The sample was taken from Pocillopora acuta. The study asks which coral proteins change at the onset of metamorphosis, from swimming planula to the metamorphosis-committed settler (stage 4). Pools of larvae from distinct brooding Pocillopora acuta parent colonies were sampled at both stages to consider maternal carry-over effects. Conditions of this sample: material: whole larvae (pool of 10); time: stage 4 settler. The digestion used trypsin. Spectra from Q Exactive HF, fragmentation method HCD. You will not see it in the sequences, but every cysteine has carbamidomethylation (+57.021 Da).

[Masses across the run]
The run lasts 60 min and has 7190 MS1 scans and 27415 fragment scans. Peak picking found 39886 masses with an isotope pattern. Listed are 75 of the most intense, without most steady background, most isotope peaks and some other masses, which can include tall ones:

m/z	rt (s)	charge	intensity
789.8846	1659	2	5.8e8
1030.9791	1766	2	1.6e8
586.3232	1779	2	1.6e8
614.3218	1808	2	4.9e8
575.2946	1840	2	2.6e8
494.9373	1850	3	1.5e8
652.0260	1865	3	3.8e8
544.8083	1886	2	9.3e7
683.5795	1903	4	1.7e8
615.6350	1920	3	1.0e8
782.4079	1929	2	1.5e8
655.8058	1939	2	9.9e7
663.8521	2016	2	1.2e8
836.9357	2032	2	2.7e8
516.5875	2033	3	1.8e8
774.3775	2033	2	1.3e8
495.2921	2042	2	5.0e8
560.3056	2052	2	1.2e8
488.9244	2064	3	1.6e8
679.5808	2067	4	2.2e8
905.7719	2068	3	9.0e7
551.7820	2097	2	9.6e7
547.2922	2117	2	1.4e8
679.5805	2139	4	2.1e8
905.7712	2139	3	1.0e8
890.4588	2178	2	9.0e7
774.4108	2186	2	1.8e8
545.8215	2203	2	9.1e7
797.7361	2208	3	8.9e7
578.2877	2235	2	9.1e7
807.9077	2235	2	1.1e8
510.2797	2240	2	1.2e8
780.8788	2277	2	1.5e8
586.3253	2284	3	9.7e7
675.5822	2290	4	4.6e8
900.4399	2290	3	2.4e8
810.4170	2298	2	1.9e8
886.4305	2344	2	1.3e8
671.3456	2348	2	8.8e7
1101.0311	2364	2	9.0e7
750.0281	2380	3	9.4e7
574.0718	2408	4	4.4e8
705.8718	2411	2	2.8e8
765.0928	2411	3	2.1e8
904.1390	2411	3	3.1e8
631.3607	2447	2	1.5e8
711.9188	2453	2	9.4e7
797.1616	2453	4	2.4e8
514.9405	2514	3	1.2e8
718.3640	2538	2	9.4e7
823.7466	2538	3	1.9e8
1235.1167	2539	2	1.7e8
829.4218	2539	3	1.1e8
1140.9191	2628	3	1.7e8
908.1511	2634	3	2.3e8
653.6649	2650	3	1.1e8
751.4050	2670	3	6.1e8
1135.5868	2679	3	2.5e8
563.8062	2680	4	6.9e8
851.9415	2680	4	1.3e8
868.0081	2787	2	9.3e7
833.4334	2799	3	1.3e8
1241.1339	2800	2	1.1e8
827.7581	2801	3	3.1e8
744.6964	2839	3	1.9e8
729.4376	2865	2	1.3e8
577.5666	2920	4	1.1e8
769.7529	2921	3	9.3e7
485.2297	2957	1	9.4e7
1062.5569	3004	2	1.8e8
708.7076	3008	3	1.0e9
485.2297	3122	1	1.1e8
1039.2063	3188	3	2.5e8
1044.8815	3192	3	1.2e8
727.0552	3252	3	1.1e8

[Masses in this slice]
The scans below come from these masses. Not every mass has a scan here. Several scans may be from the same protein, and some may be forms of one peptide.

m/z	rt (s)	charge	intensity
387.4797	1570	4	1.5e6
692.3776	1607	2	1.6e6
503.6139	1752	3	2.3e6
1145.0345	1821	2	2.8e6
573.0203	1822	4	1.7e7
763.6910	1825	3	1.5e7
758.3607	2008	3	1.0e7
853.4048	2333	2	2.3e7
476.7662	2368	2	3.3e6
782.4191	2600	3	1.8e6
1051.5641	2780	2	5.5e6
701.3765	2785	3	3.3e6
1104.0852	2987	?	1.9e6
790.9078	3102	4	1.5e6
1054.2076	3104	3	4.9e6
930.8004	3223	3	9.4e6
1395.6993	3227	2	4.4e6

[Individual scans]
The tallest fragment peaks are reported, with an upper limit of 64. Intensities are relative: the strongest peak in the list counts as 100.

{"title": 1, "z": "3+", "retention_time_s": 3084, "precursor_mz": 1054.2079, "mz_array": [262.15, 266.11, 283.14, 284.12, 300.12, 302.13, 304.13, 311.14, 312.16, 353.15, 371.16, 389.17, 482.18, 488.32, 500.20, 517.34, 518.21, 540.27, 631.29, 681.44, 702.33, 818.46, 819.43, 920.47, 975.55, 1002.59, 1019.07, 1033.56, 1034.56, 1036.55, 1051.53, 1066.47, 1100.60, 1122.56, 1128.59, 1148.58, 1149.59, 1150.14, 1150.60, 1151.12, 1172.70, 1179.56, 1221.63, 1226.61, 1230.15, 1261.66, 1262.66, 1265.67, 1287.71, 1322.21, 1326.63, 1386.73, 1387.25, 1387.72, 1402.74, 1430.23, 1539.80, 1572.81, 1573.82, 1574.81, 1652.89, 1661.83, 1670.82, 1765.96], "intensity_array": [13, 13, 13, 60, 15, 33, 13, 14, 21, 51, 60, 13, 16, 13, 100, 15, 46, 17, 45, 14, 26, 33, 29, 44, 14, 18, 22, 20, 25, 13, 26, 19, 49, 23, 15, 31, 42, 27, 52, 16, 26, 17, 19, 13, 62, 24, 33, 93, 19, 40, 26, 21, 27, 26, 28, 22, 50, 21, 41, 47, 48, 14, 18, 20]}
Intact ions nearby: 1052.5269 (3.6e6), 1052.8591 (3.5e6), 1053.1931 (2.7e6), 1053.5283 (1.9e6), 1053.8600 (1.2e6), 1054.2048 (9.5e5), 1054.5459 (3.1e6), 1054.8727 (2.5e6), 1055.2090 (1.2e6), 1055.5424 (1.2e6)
ID: (ac)-ASTSELACVYSALILHDDGIAITAEKIEK (prob. 99%)
From: Large ribosomal subunit protein P1 (pdam_00002621, A0A3M6U316, Pocillopora damicornis)
Peak identities: 517.34 = y(4); 818.46 = y(7); 1002.59 = y(9); 1172.70 = y(11); 1287.71 = y(12); 1402.74 = y(13); 1539.80 = y(14); 1652.89 = y(15); 1765.96 = y(16); 975.55 = y(18) 2+; 1019.07 = y(19) 2+; 1100.60 = y(20) 2+; 1150.14 = y(21) 2+; 1230.15 = y(22) 2+; 1265.67 = y(23) 2+; 1322.21 = y(24) 2+; 1386.73 = y(25) 2+; 1430.23 = y(26) 2+; 302.13 = b(3); 389.17 = b(4); 518.21 = b(5); 631.29 = b(6); 702.33 = b(7); 1221.63 = y(22)-NH3 2+; 284.12 = b(3)-H2O; 371.16 = b(4)-H2O; 500.20 = b(5)-H2O

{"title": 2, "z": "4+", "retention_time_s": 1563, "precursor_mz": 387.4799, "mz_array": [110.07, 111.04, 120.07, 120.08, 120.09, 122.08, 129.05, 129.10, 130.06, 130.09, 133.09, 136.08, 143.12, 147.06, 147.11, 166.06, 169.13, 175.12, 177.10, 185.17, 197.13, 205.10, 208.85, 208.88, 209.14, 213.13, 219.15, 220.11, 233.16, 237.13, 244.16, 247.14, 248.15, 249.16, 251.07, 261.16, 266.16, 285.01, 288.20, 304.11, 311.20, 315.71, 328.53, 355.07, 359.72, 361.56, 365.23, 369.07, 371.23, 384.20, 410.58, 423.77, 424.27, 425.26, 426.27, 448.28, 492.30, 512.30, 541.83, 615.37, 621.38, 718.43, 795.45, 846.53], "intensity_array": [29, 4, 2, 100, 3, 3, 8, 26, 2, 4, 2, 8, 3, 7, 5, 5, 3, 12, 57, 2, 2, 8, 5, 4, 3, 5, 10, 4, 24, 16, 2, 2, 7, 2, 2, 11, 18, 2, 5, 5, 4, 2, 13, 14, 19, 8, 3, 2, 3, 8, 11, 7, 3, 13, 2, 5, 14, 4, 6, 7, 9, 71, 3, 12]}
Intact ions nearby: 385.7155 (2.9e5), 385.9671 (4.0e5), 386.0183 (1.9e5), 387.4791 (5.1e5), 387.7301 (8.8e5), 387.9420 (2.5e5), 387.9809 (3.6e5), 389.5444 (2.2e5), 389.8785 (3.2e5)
ID: GFIFVHKPPVHIR (prob. 99%)
From: FACT complex subunit SSRP1 (pdam_00010506, A0A3M6V1C3, Pocillopora damicornis)
Peak identities: 175.12 = y(1); 288.20 = y(2); 425.26 = y(3); 213.13 = y(3) 2+; 621.38 = y(5); 311.20 = y(5) 2+; 718.43 = y(6); 359.72 = y(6) 2+; 846.53 = y(7); 423.77 = y(7) 2+; 492.30 = y(8) 2+; 328.53 = y(8) 3+; 541.83 = y(9) 2+; 361.56 = y(9) 3+; 615.37 = y(10) 2+; 410.58 = y(10) 3+; 448.28 = y(11) 3+; 205.10 = b(2); 177.10 = a(2); 169.13 = int. PV-CO; 197.13 = int. PV; 209.14 = int. VH-CO; 219.15 = int. FV-CO; 233.16 = int. FI-CO; 237.13 = int. VH; 247.14 = int. FV; 261.16 = int. FI; 266.16 = int. HK; 365.23 = int. VHK; 384.20 = int. FVH; 512.30 = int. FVHK; 110.07 = immonium H; 120.08 = immonium F

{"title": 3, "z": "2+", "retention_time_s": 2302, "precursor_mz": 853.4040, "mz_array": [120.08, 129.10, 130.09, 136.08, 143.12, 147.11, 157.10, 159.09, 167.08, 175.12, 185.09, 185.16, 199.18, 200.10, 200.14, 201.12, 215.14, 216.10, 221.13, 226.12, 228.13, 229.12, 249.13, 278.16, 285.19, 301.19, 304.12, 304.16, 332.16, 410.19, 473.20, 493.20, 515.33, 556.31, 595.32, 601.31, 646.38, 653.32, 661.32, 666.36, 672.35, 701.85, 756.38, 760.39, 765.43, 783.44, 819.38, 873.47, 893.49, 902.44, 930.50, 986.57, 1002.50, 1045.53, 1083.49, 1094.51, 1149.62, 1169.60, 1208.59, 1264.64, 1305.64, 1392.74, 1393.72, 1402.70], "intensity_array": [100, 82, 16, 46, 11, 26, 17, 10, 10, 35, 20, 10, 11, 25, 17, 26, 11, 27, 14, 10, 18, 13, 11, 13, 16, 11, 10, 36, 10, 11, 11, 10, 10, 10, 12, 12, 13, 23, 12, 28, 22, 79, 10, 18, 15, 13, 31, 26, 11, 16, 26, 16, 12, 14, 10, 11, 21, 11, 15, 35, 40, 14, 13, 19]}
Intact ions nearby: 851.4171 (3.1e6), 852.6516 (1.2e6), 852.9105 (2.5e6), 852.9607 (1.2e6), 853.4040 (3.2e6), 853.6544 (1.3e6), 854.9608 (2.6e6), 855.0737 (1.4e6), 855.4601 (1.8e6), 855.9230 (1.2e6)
ID: TFQFVEDIEYGTEK (prob. 55%); or something else (prob. 45%)
From: Fibrinogen C-terminal domain-containing protein (pdam_00025229, A0A3M6U099, Pocillopora damicornis), if the peptide is right
Peak identities: 147.11 = y(1); 1083.49 = y(9); 249.13 = b(2); 129.10 = y(1)-H2O; 130.09 = y(1)-NH3; 221.13 = a(2); 120.08 = immonium F; 136.08 = immonium Y

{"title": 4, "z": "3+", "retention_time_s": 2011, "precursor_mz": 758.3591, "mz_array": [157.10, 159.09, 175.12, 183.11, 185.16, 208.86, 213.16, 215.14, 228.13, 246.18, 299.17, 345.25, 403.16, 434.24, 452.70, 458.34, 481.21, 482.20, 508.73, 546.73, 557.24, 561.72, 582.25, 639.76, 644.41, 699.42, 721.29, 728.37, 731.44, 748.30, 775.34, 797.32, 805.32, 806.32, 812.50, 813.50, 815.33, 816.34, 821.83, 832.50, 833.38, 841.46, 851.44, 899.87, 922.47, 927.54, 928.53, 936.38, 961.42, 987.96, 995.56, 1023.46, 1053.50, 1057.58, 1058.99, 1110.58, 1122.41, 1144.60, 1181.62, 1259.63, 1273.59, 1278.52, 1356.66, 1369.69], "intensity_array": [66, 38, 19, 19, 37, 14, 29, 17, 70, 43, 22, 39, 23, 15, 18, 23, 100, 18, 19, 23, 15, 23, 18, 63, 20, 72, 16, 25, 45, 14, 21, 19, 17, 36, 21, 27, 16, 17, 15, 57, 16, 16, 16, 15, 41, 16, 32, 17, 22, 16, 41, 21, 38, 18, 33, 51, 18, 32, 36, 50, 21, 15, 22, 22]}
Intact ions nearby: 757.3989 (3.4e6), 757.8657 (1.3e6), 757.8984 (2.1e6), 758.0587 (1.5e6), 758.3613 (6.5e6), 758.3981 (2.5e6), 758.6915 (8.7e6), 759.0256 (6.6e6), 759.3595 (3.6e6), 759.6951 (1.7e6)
ID: GVAASHDHEGMADYTSWIVVK (prob. 75%); or something else (prob. 25%)
Peak identities: 246.18 = y(2); 345.25 = y(3); 458.34 = y(4); 644.41 = y(5); 731.44 = y(6); 832.50 = y(7); 995.56 = y(8); 1110.58 = y(9); 1181.62 = y(10); 1369.69 = y(12); 987.96 = y(17) 2+; 1023.46 = y(18) 2+; 1058.99 = y(19) 2+; 157.10 = b(2); 228.13 = b(3); 299.17 = b(4); 775.34 = b(8); 452.70 = b(9) 2+; 961.42 = b(10); 481.21 = b(10) 2+; 546.73 = b(11) 2+; 582.25 = b(12) 2+; 1278.52 = b(13); 639.76 = b(13) 2+; 721.29 = b(14) 2+; 815.33 = b(16) 2+; 806.32 = b(16)-H2O 2+; 185.16 = int. IV-CO; 213.16 = int. IV; 159.09 = immonium W

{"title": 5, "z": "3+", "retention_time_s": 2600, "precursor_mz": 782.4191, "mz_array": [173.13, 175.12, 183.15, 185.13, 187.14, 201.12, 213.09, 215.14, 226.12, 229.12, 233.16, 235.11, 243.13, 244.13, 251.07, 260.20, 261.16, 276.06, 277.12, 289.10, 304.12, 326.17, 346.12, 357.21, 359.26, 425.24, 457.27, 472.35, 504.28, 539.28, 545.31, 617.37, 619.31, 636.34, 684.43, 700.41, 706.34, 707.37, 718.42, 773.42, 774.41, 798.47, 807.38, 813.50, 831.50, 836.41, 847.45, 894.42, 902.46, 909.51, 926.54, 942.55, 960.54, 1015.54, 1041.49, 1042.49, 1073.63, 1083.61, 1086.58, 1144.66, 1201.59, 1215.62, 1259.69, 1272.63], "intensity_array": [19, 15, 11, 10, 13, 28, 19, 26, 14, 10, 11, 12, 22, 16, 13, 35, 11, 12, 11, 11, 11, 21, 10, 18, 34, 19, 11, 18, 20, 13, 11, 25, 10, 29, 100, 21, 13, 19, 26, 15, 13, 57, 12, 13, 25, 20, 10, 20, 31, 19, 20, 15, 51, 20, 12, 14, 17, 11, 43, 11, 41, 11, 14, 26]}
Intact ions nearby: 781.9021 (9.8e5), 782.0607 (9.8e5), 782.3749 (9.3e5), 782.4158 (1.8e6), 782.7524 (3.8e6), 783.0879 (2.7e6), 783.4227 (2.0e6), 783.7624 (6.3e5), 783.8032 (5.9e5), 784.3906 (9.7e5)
ID: DKIFLTIELADCQNPDIVLK (prob. 99%)
From: CS domain-containing protein (PMEA_00012885, A0AAU9WVX3, Pocillopora meandrina)
Peak identities: 260.20 = y(2); 359.26 = y(3); 472.35 = y(4); 684.43 = y(6); 798.47 = y(7); 926.54 = y(8); 1086.58 = y(9); 1201.59 = y(10); 1272.63 = y(11); 244.13 = b(2); 357.21 = b(3); 504.28 = b(4); 617.37 = b(5); 718.42 = b(6); 831.50 = b(7); 960.54 = b(8); 1073.63 = b(9); 1144.66 = b(10); 1259.69 = b(11); 909.51 = y(8)-NH3; 226.12 = b(2)-H2O; 700.41 = b(6)-H2O; 813.50 = b(7)-H2O; 942.55 = b(8)-H2O; 185.13 = int. LA; 187.14 = int. LT-CO; 201.12 = int. DI-CO; 213.09 = int. PD; 215.14 = int. LT; 229.12 = int. DI; 233.16 = int. IF-CO; 243.13 = int. IE; 261.16 = int. IF; 276.06 = int. DC; 289.10 = int. CQ; 326.17 = int. PDI; 425.24 = int. PDIV

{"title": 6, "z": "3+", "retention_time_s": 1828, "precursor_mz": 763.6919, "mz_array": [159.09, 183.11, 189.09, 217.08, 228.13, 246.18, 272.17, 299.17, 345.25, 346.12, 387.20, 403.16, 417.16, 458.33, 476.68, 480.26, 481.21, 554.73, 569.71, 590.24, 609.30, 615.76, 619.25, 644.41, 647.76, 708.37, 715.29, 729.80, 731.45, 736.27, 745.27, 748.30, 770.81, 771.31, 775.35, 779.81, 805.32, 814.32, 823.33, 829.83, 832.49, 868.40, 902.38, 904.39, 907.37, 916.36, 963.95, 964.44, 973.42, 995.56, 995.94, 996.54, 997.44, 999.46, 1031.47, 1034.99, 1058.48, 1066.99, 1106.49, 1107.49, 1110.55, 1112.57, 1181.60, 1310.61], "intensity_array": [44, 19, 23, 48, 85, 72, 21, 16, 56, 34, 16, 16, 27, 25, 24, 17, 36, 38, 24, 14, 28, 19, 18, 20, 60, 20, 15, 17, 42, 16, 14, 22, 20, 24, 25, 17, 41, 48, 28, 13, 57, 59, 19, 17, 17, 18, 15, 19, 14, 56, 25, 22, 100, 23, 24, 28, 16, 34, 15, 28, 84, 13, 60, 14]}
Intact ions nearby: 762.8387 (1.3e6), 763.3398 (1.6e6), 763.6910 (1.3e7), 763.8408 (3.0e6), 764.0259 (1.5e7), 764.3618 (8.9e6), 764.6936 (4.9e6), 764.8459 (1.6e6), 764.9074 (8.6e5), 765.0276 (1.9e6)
ID: GVAASHDHEGM(ox)ADYTSWIVVK (prob. 75%); or something else (prob. 25%)
Peak identities: 246.18 = y(2); 345.25 = y(3); 458.33 = y(4); 644.41 = y(5); 731.45 = y(6); 832.49 = y(7); 995.56 = y(8); 1031.47 = y(18) 2+; 1066.99 = y(19) 2+; 228.13 = b(3); 299.17 = b(4); 775.35 = b(8); 904.39 = b(9); 481.21 = b(10) 2+; 554.73 = b(11) 2+; 590.24 = b(12) 2+; 647.76 = b(13) 2+; 779.81 = b(15) 2+; 823.33 = b(16) 2+; 916.36 = b(17) 2+; 1034.99 = y(19)-CH4SO 2+; 1058.48 = y(19)-NH3 2+; 770.81 = b(15)-H2O 2+; 814.32 = b(16)-H2O 2+; 907.37 = b(17)-H2O 2+; 189.09 = int. TS; 387.20 = int. SWI; 159.09 = immonium W; 771.31 = b(15)-H2O 2+ iso1

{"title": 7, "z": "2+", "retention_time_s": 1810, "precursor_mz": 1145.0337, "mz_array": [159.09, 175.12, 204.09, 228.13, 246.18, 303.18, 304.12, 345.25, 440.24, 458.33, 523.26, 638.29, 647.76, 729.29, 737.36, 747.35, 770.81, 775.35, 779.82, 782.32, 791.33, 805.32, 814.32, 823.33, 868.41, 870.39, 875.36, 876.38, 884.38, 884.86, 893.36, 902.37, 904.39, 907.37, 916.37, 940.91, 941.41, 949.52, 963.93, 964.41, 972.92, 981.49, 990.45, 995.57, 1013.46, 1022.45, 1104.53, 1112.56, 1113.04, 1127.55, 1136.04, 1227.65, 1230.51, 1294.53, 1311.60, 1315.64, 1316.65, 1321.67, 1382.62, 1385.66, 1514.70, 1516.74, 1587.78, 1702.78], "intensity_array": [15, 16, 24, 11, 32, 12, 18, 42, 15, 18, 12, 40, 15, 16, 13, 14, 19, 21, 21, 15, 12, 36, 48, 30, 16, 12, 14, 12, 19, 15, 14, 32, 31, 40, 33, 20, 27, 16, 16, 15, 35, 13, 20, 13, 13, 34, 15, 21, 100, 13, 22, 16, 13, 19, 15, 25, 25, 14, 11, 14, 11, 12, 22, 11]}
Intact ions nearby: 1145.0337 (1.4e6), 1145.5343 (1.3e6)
ID: GVAASHDHEGM(ox)ADYTSWIVVK (prob. 75%); or something else (prob. 25%)
Peak identities: 246.18 = y(2); 345.25 = y(3); 458.33 = y(4); 995.57 = y(8); 1385.66 = y(12); 1514.70 = y(13); 228.13 = b(3); 523.26 = b(6); 638.29 = b(7); 775.35 = b(8); 904.39 = b(9); 647.76 = b(13) 2+; 729.29 = b(14) 2+; 779.82 = b(15) 2+; 823.33 = b(16) 2+; 916.37 = b(17) 2+; 972.92 = b(18) 2+; 1022.45 = b(19) 2+; 1587.78 = y(14)-CH4SO; 1230.51 = b(13)-CH4SO; 770.81 = b(15)-H2O 2+; 814.32 = b(16)-H2O 2+; 907.37 = b(17)-H2O 2+; 747.35 = a(8); 1113.04 = prec-CH4SO 2+; 1136.04 = prec-H2O 2+; 159.09 = immonium W

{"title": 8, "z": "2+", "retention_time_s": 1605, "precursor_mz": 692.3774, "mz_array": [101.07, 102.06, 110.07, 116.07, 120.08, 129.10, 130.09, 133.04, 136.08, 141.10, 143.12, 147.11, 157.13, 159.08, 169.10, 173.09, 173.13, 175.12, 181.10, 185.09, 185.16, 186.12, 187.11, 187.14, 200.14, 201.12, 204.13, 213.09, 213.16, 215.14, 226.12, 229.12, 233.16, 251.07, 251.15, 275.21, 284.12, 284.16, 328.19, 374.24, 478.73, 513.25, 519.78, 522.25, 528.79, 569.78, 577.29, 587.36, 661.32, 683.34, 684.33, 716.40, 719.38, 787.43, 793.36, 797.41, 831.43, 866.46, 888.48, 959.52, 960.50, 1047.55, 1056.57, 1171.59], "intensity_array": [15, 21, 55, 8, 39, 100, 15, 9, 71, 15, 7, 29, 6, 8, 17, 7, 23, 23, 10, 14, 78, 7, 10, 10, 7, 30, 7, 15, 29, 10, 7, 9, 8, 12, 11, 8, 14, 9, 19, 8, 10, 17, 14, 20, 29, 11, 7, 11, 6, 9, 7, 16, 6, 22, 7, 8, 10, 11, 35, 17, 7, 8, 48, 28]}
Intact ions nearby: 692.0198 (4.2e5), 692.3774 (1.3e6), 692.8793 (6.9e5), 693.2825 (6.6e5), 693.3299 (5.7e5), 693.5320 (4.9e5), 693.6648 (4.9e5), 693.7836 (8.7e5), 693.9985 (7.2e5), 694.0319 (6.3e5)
ID: VIDPATAENVNLK (prob. 99%)
From: T-complex protein 1 subunit delta (pdam_00013440, A0A3M6TEX1, Pocillopora damicornis)
Peak identities: 147.11 = y(1); 374.24 = y(3); 587.36 = y(5); 716.40 = y(6); 787.43 = y(7); 888.48 = y(8); 959.52 = y(9); 1056.57 = y(10); 528.79 = y(10) 2+; 1171.59 = y(11); 213.16 = b(2); 328.19 = b(3); 797.41 = b(8); 129.10 = y(1)-H2O; 130.09 = y(1)-NH3; 519.78 = y(10)-H2O 2+; 577.29 = y(11)-H2O 2+; 185.16 = a(2); 284.12 = int. DPA; 102.06 = immonium E

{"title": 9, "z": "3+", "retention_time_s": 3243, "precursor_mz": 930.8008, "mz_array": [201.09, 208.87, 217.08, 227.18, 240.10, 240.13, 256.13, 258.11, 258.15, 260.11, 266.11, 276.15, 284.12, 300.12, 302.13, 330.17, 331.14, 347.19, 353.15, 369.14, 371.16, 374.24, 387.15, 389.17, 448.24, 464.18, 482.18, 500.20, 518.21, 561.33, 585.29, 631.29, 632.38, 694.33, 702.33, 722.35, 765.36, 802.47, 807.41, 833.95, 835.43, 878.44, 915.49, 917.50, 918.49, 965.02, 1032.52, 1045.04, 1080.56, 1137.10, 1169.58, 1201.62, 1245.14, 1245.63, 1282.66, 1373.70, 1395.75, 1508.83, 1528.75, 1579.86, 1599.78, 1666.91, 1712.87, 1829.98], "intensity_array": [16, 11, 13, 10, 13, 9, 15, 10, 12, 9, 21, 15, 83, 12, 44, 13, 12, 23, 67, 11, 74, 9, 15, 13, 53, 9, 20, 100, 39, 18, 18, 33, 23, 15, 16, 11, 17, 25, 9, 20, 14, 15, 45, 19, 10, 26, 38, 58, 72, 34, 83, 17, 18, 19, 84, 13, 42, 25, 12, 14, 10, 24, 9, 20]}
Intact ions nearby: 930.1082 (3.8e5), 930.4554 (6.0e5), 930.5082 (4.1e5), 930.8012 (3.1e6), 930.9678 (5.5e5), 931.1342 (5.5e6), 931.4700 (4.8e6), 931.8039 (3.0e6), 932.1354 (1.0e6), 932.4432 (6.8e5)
Against scan 1, this peptide measures about 370.22 Da lighter. The peaks in common include scan 1's b(3), b(4), b(5), b(6) and b(7). Shifted by that mass: scan 1's y(7) to 448.24 (y(4) here), y(11) to 802.47 (y(8) here), y(12) to 917.50 (y(9) here), y(13) to 1032.52 (y(10) here), y(14) to 1169.58 (y(11) here).
ID: (ac)-ASTSELACVYSALILHDDGIAITAEK (prob. 99%)
From: Large ribosomal subunit protein P1 (pdam_00002621, A0A3M6U316, Pocillopora damicornis)
Peak identities: 276.15 = y(2); 347.19 = y(3); 448.24 = y(4); 561.33 = y(5); 802.47 = y(8); 917.50 = y(9); 1032.52 = y(10); 1169.58 = y(11); 585.29 = y(11) 2+; 1282.66 = y(12); 1395.75 = y(13); 1508.83 = y(14); 1579.86 = y(15); 1666.91 = y(16); 833.95 = y(16) 2+; 1829.98 = y(17); 915.49 = y(17) 2+; 965.02 = y(18) 2+; 1045.04 = y(19) 2+; 1080.56 = y(20) 2+; 1137.10 = y(21) 2+; 1201.62 = y(22) 2+; 1245.14 = y(23) 2+; 201.09 = b(2); 302.13 = b(3); 389.17 = b(4); 518.21 = b(5); 631.29 = b(6); 702.33 = b(7); 258.15 = y(2)-H2O; 330.17 = y(3)-NH3; 284.12 = b(3)-H2O; 371.16 = b(4)-H2O; 500.20 = b(5)-H2O; 217.08 = int. SE; 227.18 = int. LI; 260.11 = int. CV; 331.14 = int. ACV

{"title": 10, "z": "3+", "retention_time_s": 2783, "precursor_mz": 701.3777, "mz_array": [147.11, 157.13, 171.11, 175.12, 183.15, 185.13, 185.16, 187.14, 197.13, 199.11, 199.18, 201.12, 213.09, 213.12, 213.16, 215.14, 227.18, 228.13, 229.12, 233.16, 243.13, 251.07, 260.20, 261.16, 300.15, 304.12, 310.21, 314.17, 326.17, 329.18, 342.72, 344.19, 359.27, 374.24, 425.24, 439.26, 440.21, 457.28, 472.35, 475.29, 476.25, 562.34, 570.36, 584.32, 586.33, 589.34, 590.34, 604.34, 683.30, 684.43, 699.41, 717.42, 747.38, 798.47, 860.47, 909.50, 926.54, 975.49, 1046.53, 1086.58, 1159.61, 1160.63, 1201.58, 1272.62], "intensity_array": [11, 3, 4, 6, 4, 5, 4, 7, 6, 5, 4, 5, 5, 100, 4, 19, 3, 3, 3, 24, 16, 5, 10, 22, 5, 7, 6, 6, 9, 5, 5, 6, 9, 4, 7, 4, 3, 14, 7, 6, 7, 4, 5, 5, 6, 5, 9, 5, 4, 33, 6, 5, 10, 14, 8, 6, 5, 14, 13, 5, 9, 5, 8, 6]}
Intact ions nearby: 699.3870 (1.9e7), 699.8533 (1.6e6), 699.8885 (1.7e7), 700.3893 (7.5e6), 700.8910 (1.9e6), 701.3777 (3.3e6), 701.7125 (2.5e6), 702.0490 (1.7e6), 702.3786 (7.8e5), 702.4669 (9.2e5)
Relative to scan 5, this peptide measures about 243.12 Da lighter. Shared peaks include scan 5's y(2), y(3), y(4), y(6), y(7), y(8), y(10) and y(11). Moved by the same mass: that scan's b(4) to 261.16 (b(2) here), b(5) to 374.24 (b(3) here), b(6) to 475.29 (b(4) here), b(8) to 717.42 (b(6) here).
ID: IFLTIELADCQNPDIVLK (prob. 99%)
From: CS domain-containing protein (PMEA_00012885, A0AAU9WVX3, Pocillopora meandrina)
Peak identities: 147.11 = y(1); 260.20 = y(2); 359.27 = y(3); 472.35 = y(4); 684.43 = y(6); 342.72 = y(6) 2+; 798.47 = y(7); 926.54 = y(8); 1201.58 = y(10); 1272.62 = y(11); 261.16 = b(2); 374.24 = b(3); 475.29 = b(4); 717.42 = b(6); 909.50 = y(8)-NH3; 457.28 = b(4)-H2O; 570.36 = b(5)-H2O; 699.41 = b(6)-H2O; 233.16 = a(2); 300.15 = int. LAD; 314.17 = int. ELA; 326.17 = int. PDI; 425.24 = int. PDIV; 440.21 = int. NPDI

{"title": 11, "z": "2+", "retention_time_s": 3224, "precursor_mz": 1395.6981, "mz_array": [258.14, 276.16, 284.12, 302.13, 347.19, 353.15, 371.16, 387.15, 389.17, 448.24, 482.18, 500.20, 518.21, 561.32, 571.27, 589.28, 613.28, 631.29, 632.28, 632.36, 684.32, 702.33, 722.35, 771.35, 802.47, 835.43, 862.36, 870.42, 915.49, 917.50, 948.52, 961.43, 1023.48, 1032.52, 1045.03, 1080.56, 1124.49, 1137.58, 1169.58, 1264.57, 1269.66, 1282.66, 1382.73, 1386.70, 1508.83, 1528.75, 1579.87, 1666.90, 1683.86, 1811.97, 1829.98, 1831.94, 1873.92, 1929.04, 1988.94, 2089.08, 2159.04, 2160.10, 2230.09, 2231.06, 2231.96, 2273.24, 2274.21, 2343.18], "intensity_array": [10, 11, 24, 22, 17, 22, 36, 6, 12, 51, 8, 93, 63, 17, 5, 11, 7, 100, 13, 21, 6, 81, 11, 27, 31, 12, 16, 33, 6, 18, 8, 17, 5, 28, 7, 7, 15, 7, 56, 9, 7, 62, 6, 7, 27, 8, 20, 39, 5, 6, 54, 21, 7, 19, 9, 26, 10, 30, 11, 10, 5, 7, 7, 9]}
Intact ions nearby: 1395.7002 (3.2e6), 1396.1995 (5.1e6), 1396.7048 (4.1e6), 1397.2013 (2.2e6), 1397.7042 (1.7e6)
Same neutral mass as scan 9, in a different charge state and at about the same time. The peaks in common include scan 9's y(12), y(14), y(15), y(16), y(17), y(17) 2+, y(19) 2+ and y(20) 2+.
ID: (ac)-ASTSELACVYSALILHDDGIAITAEK (prob. 99%)
From: Large ribosomal subunit protein P1 (pdam_00002621, A0A3M6U316, Pocillopora damicornis)
Peak identities: 276.16 = y(2); 347.19 = y(3); 448.24 = y(4); 561.32 = y(5); 632.36 = y(6); 802.47 = y(8); 917.50 = y(9); 1032.52 = y(10); 1169.58 = y(11); 1282.66 = y(12); 1508.83 = y(14); 1579.87 = y(15); 1666.90 = y(16); 1829.98 = y(17); 915.49 = y(17) 2+; 1929.04 = y(18); 2089.08 = y(19); 1045.03 = y(19) 2+; 2160.10 = y(20); 1080.56 = y(20) 2+; 302.13 = b(3); 389.17 = b(4); 518.21 = b(5); 631.29 = b(6); 702.33 = b(7); 862.36 = b(8); 961.43 = b(9); 1124.49 = b(10); 1988.94 = b(18); 1023.48 = b(19) 2+; 2159.04 = b(20); 258.14 = y(2)-H2O; 1811.97 = y(17)-H2O; 284.12 = b(3)-H2O; 371.16 = b(4)-H2O; 500.20 = b(5)-H2O; 613.28 = b(6)-H2O; 684.32 = b(7)-H2O; 1386.70 = prec-H2O 2+

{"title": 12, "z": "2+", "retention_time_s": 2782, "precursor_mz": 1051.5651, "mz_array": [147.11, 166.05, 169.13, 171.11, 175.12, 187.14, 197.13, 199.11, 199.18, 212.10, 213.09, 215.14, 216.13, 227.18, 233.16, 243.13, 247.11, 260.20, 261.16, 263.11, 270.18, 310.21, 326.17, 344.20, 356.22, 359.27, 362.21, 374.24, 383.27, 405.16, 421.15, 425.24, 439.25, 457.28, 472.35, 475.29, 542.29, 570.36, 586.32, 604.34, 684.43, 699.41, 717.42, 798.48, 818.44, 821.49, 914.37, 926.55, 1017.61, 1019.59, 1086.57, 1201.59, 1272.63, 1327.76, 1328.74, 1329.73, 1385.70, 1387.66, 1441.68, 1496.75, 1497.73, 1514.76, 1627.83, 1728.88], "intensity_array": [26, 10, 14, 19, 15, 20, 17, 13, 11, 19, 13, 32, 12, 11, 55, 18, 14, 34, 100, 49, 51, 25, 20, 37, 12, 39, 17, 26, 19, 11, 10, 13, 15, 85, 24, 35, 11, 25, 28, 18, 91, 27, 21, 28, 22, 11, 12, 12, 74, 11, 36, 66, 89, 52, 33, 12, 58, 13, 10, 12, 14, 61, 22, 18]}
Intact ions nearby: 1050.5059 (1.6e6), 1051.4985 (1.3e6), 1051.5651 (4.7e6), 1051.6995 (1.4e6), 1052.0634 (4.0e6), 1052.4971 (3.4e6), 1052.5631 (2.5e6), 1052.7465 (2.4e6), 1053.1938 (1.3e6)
Same neutral mass as scan 10, at another charge and at about the same time. Shared peaks include scan 10's y(1), y(2), y(3), y(4), y(6), y(7), y(10) and y(11).
ID: IFLTIELADCQNPDIVLK (prob. 99%)
From: CS domain-containing protein (PMEA_00012885, A0AAU9WVX3, Pocillopora meandrina)
Peak identities: 147.11 = y(1); 260.20 = y(2); 359.27 = y(3); 472.35 = y(4); 684.43 = y(6); 798.48 = y(7); 1086.57 = y(9); 1201.59 = y(10); 1272.63 = y(11); 1385.70 = y(12); 1514.76 = y(13); 1627.83 = y(14); 1728.88 = y(15); 261.16 = b(2); 374.24 = b(3); 475.29 = b(4); 717.42 = b(6); 1496.75 = y(13)-H2O; 457.28 = b(4)-H2O; 570.36 = b(5)-H2O; 699.41 = b(6)-H2O; 1497.73 = b(13)-H2O; 233.16 = a(2); 187.14 = int. LT-CO; 197.13 = int. LT-H2O; 212.10 = int. NP; 213.09 = int. PD; 215.14 = int. LT; 243.13 = int. IE; 326.17 = int. PDI; 344.20 = int. FLT-H2O; 356.22 = int. IEL; 362.21 = int. FLT; 425.24 = int. PDIV

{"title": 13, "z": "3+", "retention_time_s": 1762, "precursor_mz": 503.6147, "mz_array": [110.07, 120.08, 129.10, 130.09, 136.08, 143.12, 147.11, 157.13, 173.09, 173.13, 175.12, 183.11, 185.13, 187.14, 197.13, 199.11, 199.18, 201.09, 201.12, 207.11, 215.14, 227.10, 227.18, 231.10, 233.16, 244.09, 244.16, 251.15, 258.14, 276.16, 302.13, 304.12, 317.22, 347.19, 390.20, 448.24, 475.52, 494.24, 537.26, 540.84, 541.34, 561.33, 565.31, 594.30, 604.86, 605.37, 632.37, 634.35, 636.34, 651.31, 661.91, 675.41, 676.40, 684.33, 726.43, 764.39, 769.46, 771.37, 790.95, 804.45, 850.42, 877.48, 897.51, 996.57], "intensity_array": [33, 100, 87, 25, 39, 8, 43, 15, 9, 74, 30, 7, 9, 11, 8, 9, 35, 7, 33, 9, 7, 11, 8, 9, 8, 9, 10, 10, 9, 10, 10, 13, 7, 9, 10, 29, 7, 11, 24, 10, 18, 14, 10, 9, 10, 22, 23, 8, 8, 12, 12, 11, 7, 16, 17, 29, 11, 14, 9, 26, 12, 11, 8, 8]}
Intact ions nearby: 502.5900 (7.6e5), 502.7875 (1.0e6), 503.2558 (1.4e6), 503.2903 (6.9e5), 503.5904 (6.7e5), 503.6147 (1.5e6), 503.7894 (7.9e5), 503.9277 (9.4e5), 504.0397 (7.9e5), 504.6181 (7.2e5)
Against scan 9, the neutral mass is about 1281.56 Da lighter. The peaks in common include scan 9's y(2), y(3), y(4) and y(5).
ID: LILHDDGIAITAEK (prob. 99%)
From: Large ribosomal subunit protein P1 (pdam_00002621, A0A3M6U316, Pocillopora damicornis)
Peak identities: 147.11 = y(1); 276.16 = y(2); 347.19 = y(3); 448.24 = y(4); 561.33 = y(5); 632.37 = y(6); 227.18 = b(2); 764.39 = b(7); 877.48 = b(8); 129.10 = y(1)-H2O; 130.09 = y(1)-NH3; 258.14 = y(2)-H2O; 199.18 = a(2); 302.13 = int. TAE; 110.07 = immonium H

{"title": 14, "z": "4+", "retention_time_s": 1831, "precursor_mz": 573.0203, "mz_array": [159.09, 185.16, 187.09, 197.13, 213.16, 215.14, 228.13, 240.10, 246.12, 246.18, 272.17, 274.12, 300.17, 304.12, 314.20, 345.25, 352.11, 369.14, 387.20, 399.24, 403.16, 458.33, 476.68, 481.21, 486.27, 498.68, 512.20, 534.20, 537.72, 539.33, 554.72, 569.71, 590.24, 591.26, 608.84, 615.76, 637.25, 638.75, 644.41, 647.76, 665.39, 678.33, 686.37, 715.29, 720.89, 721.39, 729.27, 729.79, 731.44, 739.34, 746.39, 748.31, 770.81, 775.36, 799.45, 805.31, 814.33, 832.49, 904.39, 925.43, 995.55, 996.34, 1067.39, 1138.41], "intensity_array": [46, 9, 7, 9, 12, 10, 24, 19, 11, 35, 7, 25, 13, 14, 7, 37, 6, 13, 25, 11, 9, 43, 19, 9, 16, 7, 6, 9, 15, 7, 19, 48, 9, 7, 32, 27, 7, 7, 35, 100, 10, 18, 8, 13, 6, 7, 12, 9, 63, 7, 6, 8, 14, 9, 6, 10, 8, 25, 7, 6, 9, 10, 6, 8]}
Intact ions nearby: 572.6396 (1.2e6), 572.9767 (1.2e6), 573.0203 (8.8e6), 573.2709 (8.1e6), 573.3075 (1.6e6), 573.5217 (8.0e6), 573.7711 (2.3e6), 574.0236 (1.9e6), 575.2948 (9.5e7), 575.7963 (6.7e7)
ID: GVAASHDHEGM(ox)ADYTSWIVVK (prob. 75%); or something else (prob. 25%)
Peak identities: 246.18 = y(2); 345.25 = y(3); 458.33 = y(4); 644.41 = y(5); 731.44 = y(6); 832.49 = y(7); 995.55 = y(8); 228.13 = b(3); 775.36 = b(8); 904.39 = b(9); 481.21 = b(10) 2+; 554.72 = b(11) 2+; 590.24 = b(12) 2+; 647.76 = b(13) 2+; 314.20 = y(5)-NH3 2+; 638.75 = b(13)-H2O 2+; 770.81 = b(15)-H2O 2+; 814.33 = b(16)-H2O 2+; 185.16 = int. IV-CO; 213.16 = int. IV; 246.12 = int. SW-CO; 272.17 = int. WI-CO; 274.12 = int. SW; 300.17 = int. WI; 387.20 = int. SWI; 399.24 = int. WIV; 486.27 = int. SWIV; 159.09 = immonium W

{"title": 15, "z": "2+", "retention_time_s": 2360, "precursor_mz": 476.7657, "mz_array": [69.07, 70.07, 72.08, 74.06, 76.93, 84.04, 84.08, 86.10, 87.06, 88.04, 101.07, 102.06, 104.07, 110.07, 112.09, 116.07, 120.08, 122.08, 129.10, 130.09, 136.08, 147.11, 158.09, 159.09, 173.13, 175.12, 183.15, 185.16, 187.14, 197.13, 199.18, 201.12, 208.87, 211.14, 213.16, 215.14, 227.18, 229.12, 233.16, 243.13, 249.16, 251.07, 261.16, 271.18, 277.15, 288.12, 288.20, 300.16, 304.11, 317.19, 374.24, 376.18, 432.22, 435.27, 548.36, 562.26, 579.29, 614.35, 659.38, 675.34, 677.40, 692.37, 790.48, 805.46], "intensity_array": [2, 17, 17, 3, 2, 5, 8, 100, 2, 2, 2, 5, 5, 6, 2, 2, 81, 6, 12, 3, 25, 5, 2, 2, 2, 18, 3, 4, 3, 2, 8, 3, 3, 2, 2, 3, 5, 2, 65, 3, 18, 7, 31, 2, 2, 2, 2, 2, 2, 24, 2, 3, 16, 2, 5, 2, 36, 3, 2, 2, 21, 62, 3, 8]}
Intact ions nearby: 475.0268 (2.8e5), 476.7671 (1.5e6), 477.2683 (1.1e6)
ID: FLLFDAAR (prob. 99%)
From: SMP-30/Gluconolactonase/LRE-like region domain-containing protein (pdam_00018157, A0A3M6UZF9, Pocillopora damicornis)
Peak identities: 175.12 = y(1); 317.19 = y(3); 432.22 = y(4); 579.29 = y(5); 692.37 = y(6); 805.46 = y(7); 261.16 = b(2); 374.24 = b(3); 158.09 = y(1)-NH3; 300.16 = y(3)-NH3; 562.26 = y(5)-NH3; 233.16 = a(2); 199.18 = int. LL-CO; 227.18 = int. LL; 376.18 = int. LFD; 86.10 = immonium L/I; 88.04 = immonium D; 112.09 = immonium R-NH3; 120.08 = immonium F
Probable co-eluting peptide: YIELFLR (2+), giving 277.15 = b(2); 288.20 = y(2); 435.27 = y(3); 548.36 = y(4); 677.40 = y(5); 790.48 = y(6)

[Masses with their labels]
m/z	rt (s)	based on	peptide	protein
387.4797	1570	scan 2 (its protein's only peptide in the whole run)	GFIFVHKPPVHIR	FACT complex subunit SSRP1 (A0A3M6V1C3) (rests on one peptide)
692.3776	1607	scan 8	VIDPATAENVNLK	T-complex protein 1 subunit delta (A0A3M6TEX1)
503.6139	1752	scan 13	LILHDDGIAITAEK	Large ribosomal subunit protein P1 (A0A3M6U316)
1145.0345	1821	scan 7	GVAASHDHEGM(ox)ADYTSWIVVK (uncertain)	-
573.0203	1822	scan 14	GVAASHDHEGM(ox)ADYTSWIVVK (uncertain)	-
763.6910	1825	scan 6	GVAASHDHEGM(ox)ADYTSWIVVK (uncertain)	-
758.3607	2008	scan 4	GVAASHDHEGMADYTSWIVVK (uncertain)	-
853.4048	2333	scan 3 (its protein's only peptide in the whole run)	TFQFVEDIEYGTEK (uncertain)	Fibrinogen C-terminal domain-containing protein (A0A3M6U099), if the peptide is right (rests on one peptide)
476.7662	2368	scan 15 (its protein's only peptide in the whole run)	FLLFDAAR	SMP-30/Gluconolactonase/LRE-like region domain-containing protein (A0A3M6UZF9) (rests on one peptide)
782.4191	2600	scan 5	DKIFLTIELADCQNPDIVLK	CS domain-containing protein (A0AAU9WVX3)
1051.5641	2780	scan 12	IFLTIELADCQNPDIVLK	CS domain-containing protein (A0AAU9WVX3)
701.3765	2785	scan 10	IFLTIELADCQNPDIVLK	CS domain-containing protein (A0AAU9WVX3)
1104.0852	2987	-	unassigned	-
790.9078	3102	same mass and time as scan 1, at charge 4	(ac)-ASTSELACVYSALILHDDGIAITAEKIEK	Large ribosomal subunit protein P1 (A0A3M6U316)
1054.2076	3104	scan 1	(ac)-ASTSELACVYSALILHDDGIAITAEKIEK	Large ribosomal subunit protein P1 (A0A3M6U316)
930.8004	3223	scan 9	(ac)-ASTSELACVYSALILHDDGIAITAEK	Large ribosomal subunit protein P1 (A0A3M6U316)
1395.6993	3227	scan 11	(ac)-ASTSELACVYSALILHDDGIAITAEK	Large ribosomal subunit protein P1 (A0A3M6U316)

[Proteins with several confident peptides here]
- Scans 1, 9, 11 and 13: 3 peptides of Large ribosomal subunit protein P1 (pdam_00002621, A0A3M6U316, Pocillopora damicornis). These scans cover residues 2-30 of its 116 residues.
- Scans 5, 10 and 12: 2 peptides of CS domain-containing protein (PMEA_00012885, A0AAU9WVX3, Pocillopora meandrina). These scans cover residues 15-34 of its 166 residues.